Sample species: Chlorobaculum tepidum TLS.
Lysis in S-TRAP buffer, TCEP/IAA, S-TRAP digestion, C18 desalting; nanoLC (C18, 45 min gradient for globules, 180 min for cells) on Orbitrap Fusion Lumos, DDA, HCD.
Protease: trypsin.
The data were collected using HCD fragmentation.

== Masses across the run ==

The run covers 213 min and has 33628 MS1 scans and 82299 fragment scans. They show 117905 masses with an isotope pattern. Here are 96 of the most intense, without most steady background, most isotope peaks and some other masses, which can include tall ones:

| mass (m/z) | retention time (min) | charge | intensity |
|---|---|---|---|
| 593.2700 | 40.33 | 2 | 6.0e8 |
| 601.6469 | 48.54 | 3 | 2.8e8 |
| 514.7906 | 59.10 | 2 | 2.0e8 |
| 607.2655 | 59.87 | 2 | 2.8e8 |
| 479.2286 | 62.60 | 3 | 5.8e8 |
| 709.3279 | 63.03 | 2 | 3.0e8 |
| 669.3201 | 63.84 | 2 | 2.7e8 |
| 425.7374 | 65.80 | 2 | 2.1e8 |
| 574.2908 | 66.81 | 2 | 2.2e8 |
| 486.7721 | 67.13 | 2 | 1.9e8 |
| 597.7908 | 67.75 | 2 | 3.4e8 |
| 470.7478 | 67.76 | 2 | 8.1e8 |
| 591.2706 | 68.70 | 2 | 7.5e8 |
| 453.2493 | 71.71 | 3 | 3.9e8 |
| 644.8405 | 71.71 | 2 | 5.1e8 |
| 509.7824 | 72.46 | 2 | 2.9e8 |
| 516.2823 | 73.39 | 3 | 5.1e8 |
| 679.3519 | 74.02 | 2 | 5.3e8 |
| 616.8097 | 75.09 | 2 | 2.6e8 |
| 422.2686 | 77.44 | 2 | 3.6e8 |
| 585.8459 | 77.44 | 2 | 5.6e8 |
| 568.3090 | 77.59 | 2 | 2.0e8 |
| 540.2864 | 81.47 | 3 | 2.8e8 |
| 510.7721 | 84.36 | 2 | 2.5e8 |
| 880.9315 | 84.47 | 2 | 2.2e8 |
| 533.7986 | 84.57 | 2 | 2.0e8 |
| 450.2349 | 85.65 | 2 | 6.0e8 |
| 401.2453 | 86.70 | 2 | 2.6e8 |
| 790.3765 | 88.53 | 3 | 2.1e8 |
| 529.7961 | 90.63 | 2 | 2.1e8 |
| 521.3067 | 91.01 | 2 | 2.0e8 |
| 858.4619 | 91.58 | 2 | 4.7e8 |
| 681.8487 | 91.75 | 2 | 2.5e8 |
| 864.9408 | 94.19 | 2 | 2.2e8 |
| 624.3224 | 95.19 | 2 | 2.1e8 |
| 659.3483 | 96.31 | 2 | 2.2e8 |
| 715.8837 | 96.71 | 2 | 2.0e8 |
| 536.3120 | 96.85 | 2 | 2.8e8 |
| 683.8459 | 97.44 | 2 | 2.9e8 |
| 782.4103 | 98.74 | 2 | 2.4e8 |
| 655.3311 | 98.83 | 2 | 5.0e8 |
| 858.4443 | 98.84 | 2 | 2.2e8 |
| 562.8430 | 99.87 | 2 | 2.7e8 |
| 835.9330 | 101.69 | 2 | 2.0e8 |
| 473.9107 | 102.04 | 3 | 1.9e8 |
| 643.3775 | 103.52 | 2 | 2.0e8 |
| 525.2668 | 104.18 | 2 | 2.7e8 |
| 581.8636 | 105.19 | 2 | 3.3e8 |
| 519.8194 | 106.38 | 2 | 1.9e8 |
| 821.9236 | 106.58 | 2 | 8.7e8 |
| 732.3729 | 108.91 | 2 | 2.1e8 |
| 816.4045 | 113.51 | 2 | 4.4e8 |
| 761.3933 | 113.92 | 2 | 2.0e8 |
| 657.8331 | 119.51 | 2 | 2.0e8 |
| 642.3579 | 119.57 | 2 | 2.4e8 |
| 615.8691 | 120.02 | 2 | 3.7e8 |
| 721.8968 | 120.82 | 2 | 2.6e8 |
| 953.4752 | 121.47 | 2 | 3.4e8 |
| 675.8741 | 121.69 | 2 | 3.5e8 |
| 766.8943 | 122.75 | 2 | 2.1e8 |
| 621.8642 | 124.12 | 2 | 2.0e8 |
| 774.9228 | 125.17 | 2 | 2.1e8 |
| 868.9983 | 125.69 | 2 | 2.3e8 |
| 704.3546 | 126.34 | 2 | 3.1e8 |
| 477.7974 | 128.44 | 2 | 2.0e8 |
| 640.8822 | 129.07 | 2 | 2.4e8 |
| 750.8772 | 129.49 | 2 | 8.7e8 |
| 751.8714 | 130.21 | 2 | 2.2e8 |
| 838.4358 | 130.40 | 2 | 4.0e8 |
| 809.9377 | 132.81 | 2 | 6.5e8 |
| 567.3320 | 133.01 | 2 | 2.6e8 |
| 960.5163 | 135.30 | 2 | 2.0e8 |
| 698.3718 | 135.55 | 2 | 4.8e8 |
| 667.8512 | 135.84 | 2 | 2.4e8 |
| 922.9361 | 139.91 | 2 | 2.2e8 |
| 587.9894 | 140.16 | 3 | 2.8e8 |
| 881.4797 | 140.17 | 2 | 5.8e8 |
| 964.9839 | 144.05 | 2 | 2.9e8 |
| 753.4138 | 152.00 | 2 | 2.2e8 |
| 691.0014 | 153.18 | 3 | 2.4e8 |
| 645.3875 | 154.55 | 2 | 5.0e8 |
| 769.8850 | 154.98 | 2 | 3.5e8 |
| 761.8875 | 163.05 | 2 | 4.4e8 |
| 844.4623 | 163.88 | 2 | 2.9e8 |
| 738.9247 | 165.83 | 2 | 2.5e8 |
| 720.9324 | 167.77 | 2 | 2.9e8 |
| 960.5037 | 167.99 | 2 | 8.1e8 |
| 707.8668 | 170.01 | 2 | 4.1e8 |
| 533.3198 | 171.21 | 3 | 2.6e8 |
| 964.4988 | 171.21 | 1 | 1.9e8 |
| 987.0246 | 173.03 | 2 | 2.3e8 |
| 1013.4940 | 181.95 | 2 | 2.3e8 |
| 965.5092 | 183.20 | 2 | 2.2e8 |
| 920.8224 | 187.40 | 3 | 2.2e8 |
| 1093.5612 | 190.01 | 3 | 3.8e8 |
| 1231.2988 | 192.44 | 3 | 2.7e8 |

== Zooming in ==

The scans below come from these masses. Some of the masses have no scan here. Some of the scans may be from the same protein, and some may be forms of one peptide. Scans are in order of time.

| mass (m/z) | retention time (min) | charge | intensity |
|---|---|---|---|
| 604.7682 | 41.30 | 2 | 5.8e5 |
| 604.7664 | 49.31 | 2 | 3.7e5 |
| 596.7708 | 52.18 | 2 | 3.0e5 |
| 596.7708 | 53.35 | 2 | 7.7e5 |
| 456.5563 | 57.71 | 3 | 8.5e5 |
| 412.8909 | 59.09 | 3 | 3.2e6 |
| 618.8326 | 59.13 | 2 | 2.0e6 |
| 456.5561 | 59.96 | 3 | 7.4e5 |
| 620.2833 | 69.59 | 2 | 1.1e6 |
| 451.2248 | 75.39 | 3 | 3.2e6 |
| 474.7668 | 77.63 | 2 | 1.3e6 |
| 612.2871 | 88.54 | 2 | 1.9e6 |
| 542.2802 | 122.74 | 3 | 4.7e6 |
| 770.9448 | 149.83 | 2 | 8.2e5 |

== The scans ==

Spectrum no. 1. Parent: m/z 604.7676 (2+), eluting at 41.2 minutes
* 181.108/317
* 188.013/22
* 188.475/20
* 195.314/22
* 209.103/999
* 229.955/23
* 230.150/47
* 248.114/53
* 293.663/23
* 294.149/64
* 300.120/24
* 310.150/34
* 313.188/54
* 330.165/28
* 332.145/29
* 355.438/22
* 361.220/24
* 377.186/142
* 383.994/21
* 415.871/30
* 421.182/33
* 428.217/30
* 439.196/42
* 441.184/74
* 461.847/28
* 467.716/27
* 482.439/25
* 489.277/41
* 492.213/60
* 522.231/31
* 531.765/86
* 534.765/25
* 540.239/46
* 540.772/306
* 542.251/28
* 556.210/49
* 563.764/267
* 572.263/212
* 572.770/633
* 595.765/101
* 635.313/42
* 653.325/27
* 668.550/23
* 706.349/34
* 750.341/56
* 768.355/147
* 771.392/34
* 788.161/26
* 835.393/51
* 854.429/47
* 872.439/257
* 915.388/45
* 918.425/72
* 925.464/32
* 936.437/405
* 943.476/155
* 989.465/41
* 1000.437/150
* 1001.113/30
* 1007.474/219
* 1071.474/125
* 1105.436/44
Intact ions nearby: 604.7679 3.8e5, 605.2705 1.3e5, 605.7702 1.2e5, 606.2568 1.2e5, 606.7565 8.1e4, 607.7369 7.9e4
Annotation: 294.149 = y2 +M[Oxidation]K; 441.184 = y3 +M[Oxidation]; 556.210 = y4 +D; 1000.437 = y8; 1071.474 = y9 +A; 209.103 = b2 +HA; 310.150 = b3 +T; 439.196 = b4 +E; 540.239 = b5 +T; 653.325 = b6 +L; 768.355 = b7 +D; 915.388 = b8 +M[Oxidation]; 230.150 = y2-CH4SO; 377.186 = y3-CH4SO; 706.349 = y6-CH4SO; 936.437 = y8-CH4SO; 492.213 = y8-NH3++; 1007.474 = y9-CH4SO; 421.182 = b4-H2O; 522.231 = b5-H2O; 635.313 = b6-H2O; 750.341 = b7-H2O; 181.108 = a2; 572.770 = precursor-CH4SO++; 595.765 = precursor-H2O++; 330.165 = internal-TLD; 332.145 = internal-TET
Putative peptide: HATETLDM[Oxidation]M[Oxidation]K
Probability correct: 99%
Source protein: Transcriptional regulator, putative (CT0903, Q8KDZ1)

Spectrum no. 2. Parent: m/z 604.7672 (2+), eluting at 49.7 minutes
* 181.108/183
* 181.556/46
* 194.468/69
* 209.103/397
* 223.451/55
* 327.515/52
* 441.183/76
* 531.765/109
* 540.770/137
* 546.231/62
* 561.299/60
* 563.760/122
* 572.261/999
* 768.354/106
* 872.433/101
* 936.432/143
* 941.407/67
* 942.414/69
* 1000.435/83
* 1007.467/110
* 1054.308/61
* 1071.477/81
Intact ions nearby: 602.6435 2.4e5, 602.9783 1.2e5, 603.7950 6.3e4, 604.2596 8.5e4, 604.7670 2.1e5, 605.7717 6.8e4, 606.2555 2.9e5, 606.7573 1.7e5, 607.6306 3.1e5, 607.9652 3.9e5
Same precursor as scan 1, but 8 min later. Recurring here: scan 1's b2, b7, y3, y8 and y9.
Annotation: 441.183 = y3 +M[Oxidation]M[Oxidation]K; 1000.435 = y8; 1071.477 = y9 +A; 209.103 = b2 +HA; 768.354 = b7; 936.432 = y8-CH4SO; 1007.467 = y9-CH4SO; 181.108 = a2
Putative peptide: HATETLDM[Oxidation]M[Oxidation]K
Probability correct: 90%
Source protein: Transcriptional regulator, putative (CT0903, Q8KDZ1)

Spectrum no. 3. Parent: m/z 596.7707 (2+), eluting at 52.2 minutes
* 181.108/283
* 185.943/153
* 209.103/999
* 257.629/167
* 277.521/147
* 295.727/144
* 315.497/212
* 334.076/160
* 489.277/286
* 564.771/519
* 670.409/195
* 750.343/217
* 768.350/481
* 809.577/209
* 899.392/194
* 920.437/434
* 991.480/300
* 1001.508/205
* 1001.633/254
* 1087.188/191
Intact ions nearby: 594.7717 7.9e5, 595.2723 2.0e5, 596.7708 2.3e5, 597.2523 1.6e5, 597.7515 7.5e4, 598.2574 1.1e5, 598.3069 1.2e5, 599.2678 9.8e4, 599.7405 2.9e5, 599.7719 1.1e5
Against scan 1, the neutral mass is about 15.99 Da lighter. The peaks in common include that scan's b2 and b7. Moved by the same mass: scan 1's b8 to 899.392.
Annotation: 209.103 = b2 +HA; 768.350 = b7; 899.392 = b8 +M; 920.437 = y8-CH4SO; 991.480 = y9-CH4SO; 750.343 = b7-H2O; 181.108 = a2; 564.771 = precursor-CH4SO++
Putative peptide: HATETLDMM[Oxidation]K
Probability correct: 85%
Close rivals: HATETLDM[Oxidation]MK (prob. 5%)
The peaks do not settle the modification site.
Source protein: Transcriptional regulator, putative (CT0903, Q8KDZ1)

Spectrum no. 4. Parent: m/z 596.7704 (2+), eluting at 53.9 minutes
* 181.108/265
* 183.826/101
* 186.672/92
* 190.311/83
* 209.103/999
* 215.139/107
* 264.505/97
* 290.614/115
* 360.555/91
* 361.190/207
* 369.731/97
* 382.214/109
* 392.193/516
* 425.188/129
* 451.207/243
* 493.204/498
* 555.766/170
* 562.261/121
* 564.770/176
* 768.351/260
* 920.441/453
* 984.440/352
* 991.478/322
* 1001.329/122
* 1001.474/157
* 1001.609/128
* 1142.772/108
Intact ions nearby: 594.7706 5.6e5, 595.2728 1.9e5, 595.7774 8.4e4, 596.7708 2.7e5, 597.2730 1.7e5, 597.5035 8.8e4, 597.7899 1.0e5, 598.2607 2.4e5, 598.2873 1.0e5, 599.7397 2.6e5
Annotation: 425.188 = y3 +M[Oxidation]MK; 984.440 = y8; 209.103 = b2 +HA; 768.351 = b7; 361.190 = y3-CH4SO; 920.441 = y8-CH4SO; 991.478 = y9-CH4SO; 181.108 = a2; 564.770 = precursor-CH4SO++
Putative peptide: HATETLDM[Oxidation]MK
Probability correct: 30%
Close rivals: HATETLDMM[Oxidation]K (prob. 30%)
The peaks do not settle the modification site.
Source protein: Transcriptional regulator, putative (CT0903, Q8KDZ1), if the peptide is right

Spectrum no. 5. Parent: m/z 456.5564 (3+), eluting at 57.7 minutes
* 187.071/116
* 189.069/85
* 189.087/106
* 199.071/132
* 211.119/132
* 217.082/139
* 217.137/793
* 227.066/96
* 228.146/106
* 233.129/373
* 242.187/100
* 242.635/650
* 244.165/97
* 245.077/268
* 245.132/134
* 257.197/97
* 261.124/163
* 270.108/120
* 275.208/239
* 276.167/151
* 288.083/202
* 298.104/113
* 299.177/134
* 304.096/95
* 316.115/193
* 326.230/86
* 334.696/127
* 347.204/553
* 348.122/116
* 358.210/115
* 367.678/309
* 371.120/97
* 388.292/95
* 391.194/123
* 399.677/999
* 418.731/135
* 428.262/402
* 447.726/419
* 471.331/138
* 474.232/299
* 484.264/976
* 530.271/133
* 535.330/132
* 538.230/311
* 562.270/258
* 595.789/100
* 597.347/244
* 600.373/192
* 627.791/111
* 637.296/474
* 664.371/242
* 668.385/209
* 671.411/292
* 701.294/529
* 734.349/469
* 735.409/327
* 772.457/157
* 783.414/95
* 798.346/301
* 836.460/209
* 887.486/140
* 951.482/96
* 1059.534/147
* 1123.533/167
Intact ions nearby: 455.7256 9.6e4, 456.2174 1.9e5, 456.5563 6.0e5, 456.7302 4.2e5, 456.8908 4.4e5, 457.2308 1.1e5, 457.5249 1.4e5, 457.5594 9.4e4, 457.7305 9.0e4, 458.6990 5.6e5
Annotation: 275.208 = y2 +KK; 388.292 = y3 +I; 535.330 = y4 +M[Oxidation]; 664.371 = y5 +E; 735.409 = y6 +A; 836.460 = y7 +T; 418.731 = y7++; 951.482 = y8 +D; 1123.533 = y10 +GD; 562.270 = y10++; 627.791 = y11++ +M; 245.132 = b2 +LM; 257.197 = y2-H2O; 471.331 = y4-CH4SO; 600.373 = y5-CH4SO; 671.411 = y6-CH4SO; 772.457 = y7-CH4SO; 887.486 = y8-CH4SO; 1059.534 = y10-CH4SO; 530.271 = y10-CH4SO++; 595.789 = y11-CH4SO++; 217.137 = a2
Putative peptide: LMGDDTAEM[Oxidation]IKK
Probability correct: 99%
Source protein: Transcriptional regulator, putative (CT0903, Q8KDZ1)
Another precursor seems to contribute: IPYM[Oxidation]TDR, 2+, precursor 456.22. Ions: 391.194 = y3; 538.230 = y4; 701.294 = y5; 798.346 = y6

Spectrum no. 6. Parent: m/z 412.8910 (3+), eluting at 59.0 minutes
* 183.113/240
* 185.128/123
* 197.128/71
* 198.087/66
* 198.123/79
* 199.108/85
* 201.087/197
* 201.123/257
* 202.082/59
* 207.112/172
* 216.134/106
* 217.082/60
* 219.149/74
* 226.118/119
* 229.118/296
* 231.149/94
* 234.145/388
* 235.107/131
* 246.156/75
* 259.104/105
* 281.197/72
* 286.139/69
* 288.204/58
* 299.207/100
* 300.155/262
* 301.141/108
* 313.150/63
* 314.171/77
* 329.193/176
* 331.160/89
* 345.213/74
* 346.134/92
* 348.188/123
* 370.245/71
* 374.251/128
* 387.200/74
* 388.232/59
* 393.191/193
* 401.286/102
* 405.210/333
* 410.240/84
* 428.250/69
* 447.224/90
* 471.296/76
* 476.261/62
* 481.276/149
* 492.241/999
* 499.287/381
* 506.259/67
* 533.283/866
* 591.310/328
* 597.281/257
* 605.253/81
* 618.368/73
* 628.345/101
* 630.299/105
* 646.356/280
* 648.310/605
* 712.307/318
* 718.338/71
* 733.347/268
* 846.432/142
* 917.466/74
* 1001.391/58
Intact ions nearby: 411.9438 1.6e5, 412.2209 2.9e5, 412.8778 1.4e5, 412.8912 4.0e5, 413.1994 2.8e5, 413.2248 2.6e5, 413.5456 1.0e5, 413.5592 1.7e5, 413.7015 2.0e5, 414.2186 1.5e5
Annotation: 234.145 = y2 +SK; 348.188 = y3 +N; 405.210 = y4 +G; 492.241 = y5 +S; 591.310 = y6 +V; 299.207 = b3 +KAV; 428.250 = b4 +E; 499.287 = b5 +A; 646.356 = b6 +F; 216.134 = y2-H2O; 331.160 = y3-NH3; 387.200 = y4-H2O; 183.113 = b2-NH3; 281.197 = b3-H2O; 410.240 = b4-H2O; 481.276 = b5-H2O; 628.345 = b6-H2O; 471.296 = a5; 259.104 = internal-SGN; 300.155 = internal-AVE; 346.134 = internal-SGNS; 447.224 = internal-VEAF
Putative peptide: KAVEAFVSGNSK
Probability correct: 99%
Source protein: Transcriptional regulator, putative (CT0903, Q8KDZ1)
Another precursor seems to contribute: LDGFAM[Oxidation]R, 2+, precursor 413.20. Ions: 229.118 = b2; 286.139 = b3; 393.191 = y3; 597.281 = y5; 712.307 = y6

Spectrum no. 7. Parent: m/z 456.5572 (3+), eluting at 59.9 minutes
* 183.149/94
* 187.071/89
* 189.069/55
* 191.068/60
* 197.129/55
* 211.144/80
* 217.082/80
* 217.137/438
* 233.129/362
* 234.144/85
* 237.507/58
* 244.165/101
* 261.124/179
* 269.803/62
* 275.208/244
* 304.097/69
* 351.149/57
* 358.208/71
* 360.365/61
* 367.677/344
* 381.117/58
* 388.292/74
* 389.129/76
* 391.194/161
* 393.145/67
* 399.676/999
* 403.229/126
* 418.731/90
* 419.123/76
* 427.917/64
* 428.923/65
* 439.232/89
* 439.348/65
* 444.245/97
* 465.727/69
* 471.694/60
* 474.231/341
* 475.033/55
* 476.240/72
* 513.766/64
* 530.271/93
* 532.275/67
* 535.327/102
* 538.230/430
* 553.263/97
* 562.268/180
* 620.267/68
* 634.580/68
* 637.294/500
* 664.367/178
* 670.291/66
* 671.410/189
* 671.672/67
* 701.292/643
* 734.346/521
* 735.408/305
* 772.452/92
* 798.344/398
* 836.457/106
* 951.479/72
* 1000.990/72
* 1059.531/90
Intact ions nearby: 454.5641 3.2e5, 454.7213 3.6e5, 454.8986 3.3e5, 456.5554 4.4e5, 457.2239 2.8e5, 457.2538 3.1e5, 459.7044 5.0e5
Same precursor as scan 5, but 2 min later. Recurring here: scan 5's y3, y4, y5, y6, y7, y7++, y8 and y10++.
Annotation: 275.208 = y2 +KK; 388.292 = y3 +I; 535.327 = y4 +M[Oxidation]; 664.367 = y5 +E; 735.408 = y6 +A; 836.457 = y7 +T; 418.731 = y7++; 951.479 = y8 +D; 476.240 = y8++; 562.268 = y10++ +GD; 671.410 = y6-CH4SO; 772.452 = y7-CH4SO; 444.245 = y8-CH4SO++; 1059.531 = y10-CH4SO; 530.271 = y10-CH4SO++; 553.263 = y10-H2O++; 217.137 = a2
Putative peptide: LMGDDTAEM[Oxidation]IKK
Probability correct: 99%
Source protein: Transcriptional regulator, putative (CT0903, Q8KDZ1)

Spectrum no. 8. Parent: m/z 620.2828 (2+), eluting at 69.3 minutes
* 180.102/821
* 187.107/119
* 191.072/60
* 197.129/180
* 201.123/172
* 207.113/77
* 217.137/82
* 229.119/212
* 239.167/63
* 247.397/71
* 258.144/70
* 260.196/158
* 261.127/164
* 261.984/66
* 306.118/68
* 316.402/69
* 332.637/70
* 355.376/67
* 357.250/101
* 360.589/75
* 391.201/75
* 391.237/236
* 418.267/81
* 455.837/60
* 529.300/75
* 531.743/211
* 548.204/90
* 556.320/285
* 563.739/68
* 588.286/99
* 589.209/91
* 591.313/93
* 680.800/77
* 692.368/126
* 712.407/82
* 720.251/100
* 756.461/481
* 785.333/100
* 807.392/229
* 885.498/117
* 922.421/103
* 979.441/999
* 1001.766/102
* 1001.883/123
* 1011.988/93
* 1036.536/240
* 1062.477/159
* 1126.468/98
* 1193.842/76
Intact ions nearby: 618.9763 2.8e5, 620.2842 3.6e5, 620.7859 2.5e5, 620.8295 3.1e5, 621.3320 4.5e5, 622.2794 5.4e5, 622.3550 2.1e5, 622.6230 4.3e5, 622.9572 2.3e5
Annotation: 260.196 = y2 +IK; 391.237 = y3 +M; 591.313 = y5 +AE; 692.368 = y6 +T; 807.392 = y7 +D; 922.421 = y8 +D; 979.441 = y9 +G; 1126.468 = y10 +M[Oxidation]; 563.739 = y10++; 261.127 = b2 +LM[Oxidation]; 548.204 = b5 +GDD; 1062.477 = y10-CH4SO; 531.743 = y10-CH4SO++; 197.129 = b2-CH4SO; 785.333 = b8-CH4SO; 588.286 = precursor-CH4SO++
Putative peptide: LM[Oxidation]GDDTAEMIK
Probability correct: 99%
Source protein: Transcriptional regulator, putative (CT0903, Q8KDZ1)

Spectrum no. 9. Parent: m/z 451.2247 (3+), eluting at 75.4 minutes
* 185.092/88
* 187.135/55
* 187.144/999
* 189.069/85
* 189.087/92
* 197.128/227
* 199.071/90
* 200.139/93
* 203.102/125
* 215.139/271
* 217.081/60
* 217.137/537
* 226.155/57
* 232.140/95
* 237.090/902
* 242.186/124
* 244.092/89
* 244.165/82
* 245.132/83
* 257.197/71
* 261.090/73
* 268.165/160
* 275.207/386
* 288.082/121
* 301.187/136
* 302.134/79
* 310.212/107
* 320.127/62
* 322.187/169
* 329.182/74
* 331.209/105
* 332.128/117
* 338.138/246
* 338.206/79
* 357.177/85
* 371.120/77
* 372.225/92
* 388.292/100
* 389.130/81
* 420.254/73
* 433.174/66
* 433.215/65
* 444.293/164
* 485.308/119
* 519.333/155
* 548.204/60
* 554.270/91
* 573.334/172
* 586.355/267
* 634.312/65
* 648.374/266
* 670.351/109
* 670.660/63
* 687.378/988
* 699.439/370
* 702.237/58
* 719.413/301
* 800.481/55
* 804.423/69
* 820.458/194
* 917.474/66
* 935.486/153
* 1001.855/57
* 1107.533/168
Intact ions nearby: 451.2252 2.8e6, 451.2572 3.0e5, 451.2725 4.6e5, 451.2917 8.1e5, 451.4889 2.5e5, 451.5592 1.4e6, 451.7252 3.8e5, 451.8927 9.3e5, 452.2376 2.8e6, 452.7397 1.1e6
Against scan 5, the neutral mass is about 16.00 Da lighter. The peaks in common include scan 5's b2, y2 and y3. Moved by the same mass: scan 5's y4 to 519.333, y5 to 648.374, y6 to 719.413, y7 to 820.458, y8 to 935.486.
Annotation: 275.207 = y2 +KK; 388.292 = y3 +I; 519.333 = y4 +M; 648.374 = y5 +E; 719.413 = y6 +A; 820.458 = y7 +T; 935.486 = y8 +D; 1107.533 = y10 +GD; 554.270 = y10++; 245.132 = b2 +LM; 257.197 = y2-H2O; 917.474 = y8-H2O; 217.137 = a2; 288.082 = internal-GDD; 302.134 = internal-TAE; 332.128 = internal-AEM; 389.130 = internal-GDDT; 433.174 = internal-TAEM
Putative peptide: LMGDDTAEMIKK
Probability correct: 99%
Source protein: Transcriptional regulator, putative (CT0903, Q8KDZ1)
Another precursor seems to contribute: TLNELVGR, 2+, precursor 451.26. Ions: 215.139 = b2; 232.140 = y2; 329.182 = b3; 331.209 = y3; 444.293 = y4; 573.334 = y5; 687.378 = y6

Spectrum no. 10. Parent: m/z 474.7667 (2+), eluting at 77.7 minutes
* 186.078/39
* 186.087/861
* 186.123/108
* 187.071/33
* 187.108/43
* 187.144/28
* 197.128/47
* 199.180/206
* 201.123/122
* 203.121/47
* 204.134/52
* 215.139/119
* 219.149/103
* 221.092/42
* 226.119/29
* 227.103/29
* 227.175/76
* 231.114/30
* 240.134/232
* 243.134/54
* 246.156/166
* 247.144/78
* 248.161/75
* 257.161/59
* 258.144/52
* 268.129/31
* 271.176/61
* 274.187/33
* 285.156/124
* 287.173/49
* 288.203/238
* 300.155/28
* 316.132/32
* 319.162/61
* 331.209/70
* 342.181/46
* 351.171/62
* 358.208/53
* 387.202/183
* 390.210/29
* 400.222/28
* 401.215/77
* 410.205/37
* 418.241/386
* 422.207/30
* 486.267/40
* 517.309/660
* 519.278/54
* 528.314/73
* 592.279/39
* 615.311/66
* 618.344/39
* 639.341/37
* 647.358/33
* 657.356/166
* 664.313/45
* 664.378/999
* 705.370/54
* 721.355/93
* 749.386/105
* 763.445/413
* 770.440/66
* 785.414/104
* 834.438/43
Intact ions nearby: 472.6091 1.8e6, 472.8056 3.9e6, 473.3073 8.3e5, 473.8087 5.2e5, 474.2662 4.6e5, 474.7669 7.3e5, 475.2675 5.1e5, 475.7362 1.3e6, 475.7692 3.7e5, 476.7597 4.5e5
Annotation: 274.187 = y2 +VR; 331.209 = y3 +G; 418.241 = y4 +S; 517.309 = y5 +V; 664.378 = y6 +F; 763.445 = y7 +V; 186.087 = b2 +AN; 285.156 = b3 +V; 401.215 = y4-NH3; 647.358 = y6-NH3; 268.129 = b3-NH3; 257.161 = a3; 187.108 = internal-VS; 219.149 = internal-VF-CO; 247.144 = internal-VF
Putative peptide: ANVFVSGVR
Probability correct: 99%
Source protein: CRISPR-associated protein, CT1978 family (CT1978, Q8KB20)
Another precursor seems to contribute: ILEGIAGM[Oxidation]K, 2+, precursor 474.27. Ions: 227.175 = b2; 351.171 = y3; 422.207 = y4; 721.355 = y7; 834.438 = y8

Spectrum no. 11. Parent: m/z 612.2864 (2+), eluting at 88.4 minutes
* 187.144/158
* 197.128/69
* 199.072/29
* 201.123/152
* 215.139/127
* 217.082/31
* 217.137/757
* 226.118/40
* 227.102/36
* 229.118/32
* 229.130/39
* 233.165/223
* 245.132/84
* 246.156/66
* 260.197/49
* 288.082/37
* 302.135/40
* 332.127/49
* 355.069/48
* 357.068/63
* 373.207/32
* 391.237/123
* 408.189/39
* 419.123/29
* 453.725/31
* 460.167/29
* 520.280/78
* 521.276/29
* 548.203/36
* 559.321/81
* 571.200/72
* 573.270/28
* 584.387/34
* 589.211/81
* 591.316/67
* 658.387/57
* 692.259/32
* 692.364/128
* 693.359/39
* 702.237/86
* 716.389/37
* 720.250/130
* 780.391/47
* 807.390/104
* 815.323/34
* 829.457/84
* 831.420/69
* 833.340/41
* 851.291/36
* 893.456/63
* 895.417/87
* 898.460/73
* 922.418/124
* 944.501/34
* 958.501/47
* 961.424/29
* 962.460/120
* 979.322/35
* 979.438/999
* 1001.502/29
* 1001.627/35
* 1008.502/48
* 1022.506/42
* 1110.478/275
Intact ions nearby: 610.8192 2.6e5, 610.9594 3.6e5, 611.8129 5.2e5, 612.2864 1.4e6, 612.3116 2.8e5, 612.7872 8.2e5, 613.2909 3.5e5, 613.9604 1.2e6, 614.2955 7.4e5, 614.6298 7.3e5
Compared with scan 8, this peptide measures about 15.99 Da lighter. Recurring here: scan 8's y2, y3, y5, y6, y7, y8 and y9. Moved by the same mass: that scan's b2 to 245.132, y10 to 1110.478.
Annotation: 260.197 = y2 +IK; 391.237 = y3 +M; 520.280 = y4 +E; 591.316 = y5 +A; 692.364 = y6 +T; 807.390 = y7 +D; 922.418 = y8 +D; 979.438 = y9 +G; 1110.478 = y10 +M; 245.132 = b2 +LM; 833.340 = b8; 961.424 = y9-H2O; 815.323 = b8-H2O; 217.137 = a2; 199.072 = internal-DT-H2O; 217.082 = internal-DT; 288.082 = internal-GDD; 302.135 = internal-TAE; 332.127 = internal-AEM; 419.123 = internal-MGDD
Putative peptide: LMGDDTAEMIK
Probability correct: 99%
Source protein: Transcriptional regulator, putative (CT0903, Q8KDZ1)
Another precursor seems to contribute: ITIDSATLM[Oxidation]NK, 2+, precursor 611.82. Ions: 215.139 = b2; 408.189 = y3; 521.276 = y4; 693.359 = y6; 780.391 = y7; 895.417 = y8; 1008.502 = y9

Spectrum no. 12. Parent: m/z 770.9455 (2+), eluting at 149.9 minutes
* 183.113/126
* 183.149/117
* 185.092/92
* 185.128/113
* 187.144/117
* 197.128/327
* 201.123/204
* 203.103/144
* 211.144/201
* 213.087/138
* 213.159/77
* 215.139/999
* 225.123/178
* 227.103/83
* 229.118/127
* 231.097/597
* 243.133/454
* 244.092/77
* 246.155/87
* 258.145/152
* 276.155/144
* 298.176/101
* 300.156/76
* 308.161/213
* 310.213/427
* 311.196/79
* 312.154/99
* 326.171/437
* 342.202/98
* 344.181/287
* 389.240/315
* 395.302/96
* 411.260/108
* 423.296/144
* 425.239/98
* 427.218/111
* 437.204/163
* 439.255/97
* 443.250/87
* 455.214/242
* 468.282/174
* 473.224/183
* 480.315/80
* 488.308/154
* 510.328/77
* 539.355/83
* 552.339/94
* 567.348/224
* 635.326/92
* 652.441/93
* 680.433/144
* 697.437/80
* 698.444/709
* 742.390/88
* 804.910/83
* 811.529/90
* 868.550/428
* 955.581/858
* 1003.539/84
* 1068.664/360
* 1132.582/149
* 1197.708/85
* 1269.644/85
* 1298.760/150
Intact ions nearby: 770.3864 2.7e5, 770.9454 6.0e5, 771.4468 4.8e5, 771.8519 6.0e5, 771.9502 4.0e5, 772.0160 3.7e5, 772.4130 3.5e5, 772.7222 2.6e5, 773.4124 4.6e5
Annotation: 276.155 = y2 +EK; 389.240 = y3 +I; 488.308 = y4 +V; 698.444 = y6 +PL; 811.529 = y7 +L; 868.550 = y8 +G; 955.581 = y9 +S; 1068.664 = y10 +I; 1197.708 = y11 +E; 1298.760 = y12 +T; 243.133 = b2 +EI; 344.181 = b3 +T; 473.224 = b4 +E; 258.145 = y2-H2O; 680.433 = y6-H2O; 225.123 = b2-H2O; 326.171 = b3-H2O; 455.214 = b4-H2O; 215.139 = a2; 183.113 = internal-IS-H2O; 183.149 = internal-LP-CO; 201.123 = internal-IS; 203.103 = internal-TE-CO; 211.144 = internal-LP; 213.087 = internal-TE-H2O; 213.159 = internal-LV; 231.097 = internal-TE; 310.213 = internal-PLV; 342.202 = internal-VIE; 423.296 = internal-LPLV; 552.339 = internal-PLVIE
Putative peptide: EITEISGLPLVIEK
Probability correct: 99%
Source protein: CRISPR-associated protein, CT1978 family (CT1978, Q8KB20)

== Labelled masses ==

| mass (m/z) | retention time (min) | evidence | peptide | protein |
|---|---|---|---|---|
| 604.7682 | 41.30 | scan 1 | HATETLDM[Oxidation]M[Oxidation]K | Transcriptional regulator, putative (Q8KDZ1) |
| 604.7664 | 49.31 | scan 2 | HATETLDM[Oxidation]M[Oxidation]K | Transcriptional regulator, putative (Q8KDZ1) |
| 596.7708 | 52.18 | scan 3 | HATETLDMM[Oxidation]K (site uncertain) | Transcriptional regulator, putative (Q8KDZ1) |
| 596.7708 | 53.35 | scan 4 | HATETLDM[Oxidation]MK (only a guess) | Transcriptional regulator, putative (Q8KDZ1), if the peptide is right |
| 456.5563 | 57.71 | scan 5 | LMGDDTAEM[Oxidation]IKK | Transcriptional regulator, putative (Q8KDZ1) |
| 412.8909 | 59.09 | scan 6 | KAVEAFVSGNSK | Transcriptional regulator, putative (Q8KDZ1) |
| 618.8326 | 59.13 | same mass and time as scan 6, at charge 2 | KAVEAFVSGNSK | Transcriptional regulator, putative (Q8KDZ1) |
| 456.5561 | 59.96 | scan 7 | LMGDDTAEM[Oxidation]IKK | Transcriptional regulator, putative (Q8KDZ1) |
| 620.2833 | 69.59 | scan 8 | LM[Oxidation]GDDTAEMIK | Transcriptional regulator, putative (Q8KDZ1) |
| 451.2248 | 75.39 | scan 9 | LMGDDTAEMIKK | Transcriptional regulator, putative (Q8KDZ1) |
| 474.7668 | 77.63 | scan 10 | ANVFVSGVR | CRISPR-associated protein, CT1978 family (Q8KB20) |
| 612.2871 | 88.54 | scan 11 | LMGDDTAEMIK | Transcriptional regulator, putative (Q8KDZ1) |
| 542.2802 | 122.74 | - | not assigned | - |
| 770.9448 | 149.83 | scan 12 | EITEISGLPLVIEK | CRISPR-associated protein, CT1978 family (Q8KB20) |

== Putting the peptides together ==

- Scans 1, 2, 3, 5, 6, 7, 8, 9 and 11: 4 peptides of Transcriptional regulator, putative (CT0903, Q8KDZ1). These scans cover residues 160-192 of its 242 residues. Scan 4 may belong here too.
- Scans 10 and 12: 2 peptides of CRISPR-associated protein, CT1978 family (CT1978, Q8KB20). These scans cover residues 26-34 and 78-91 of its 111 residues.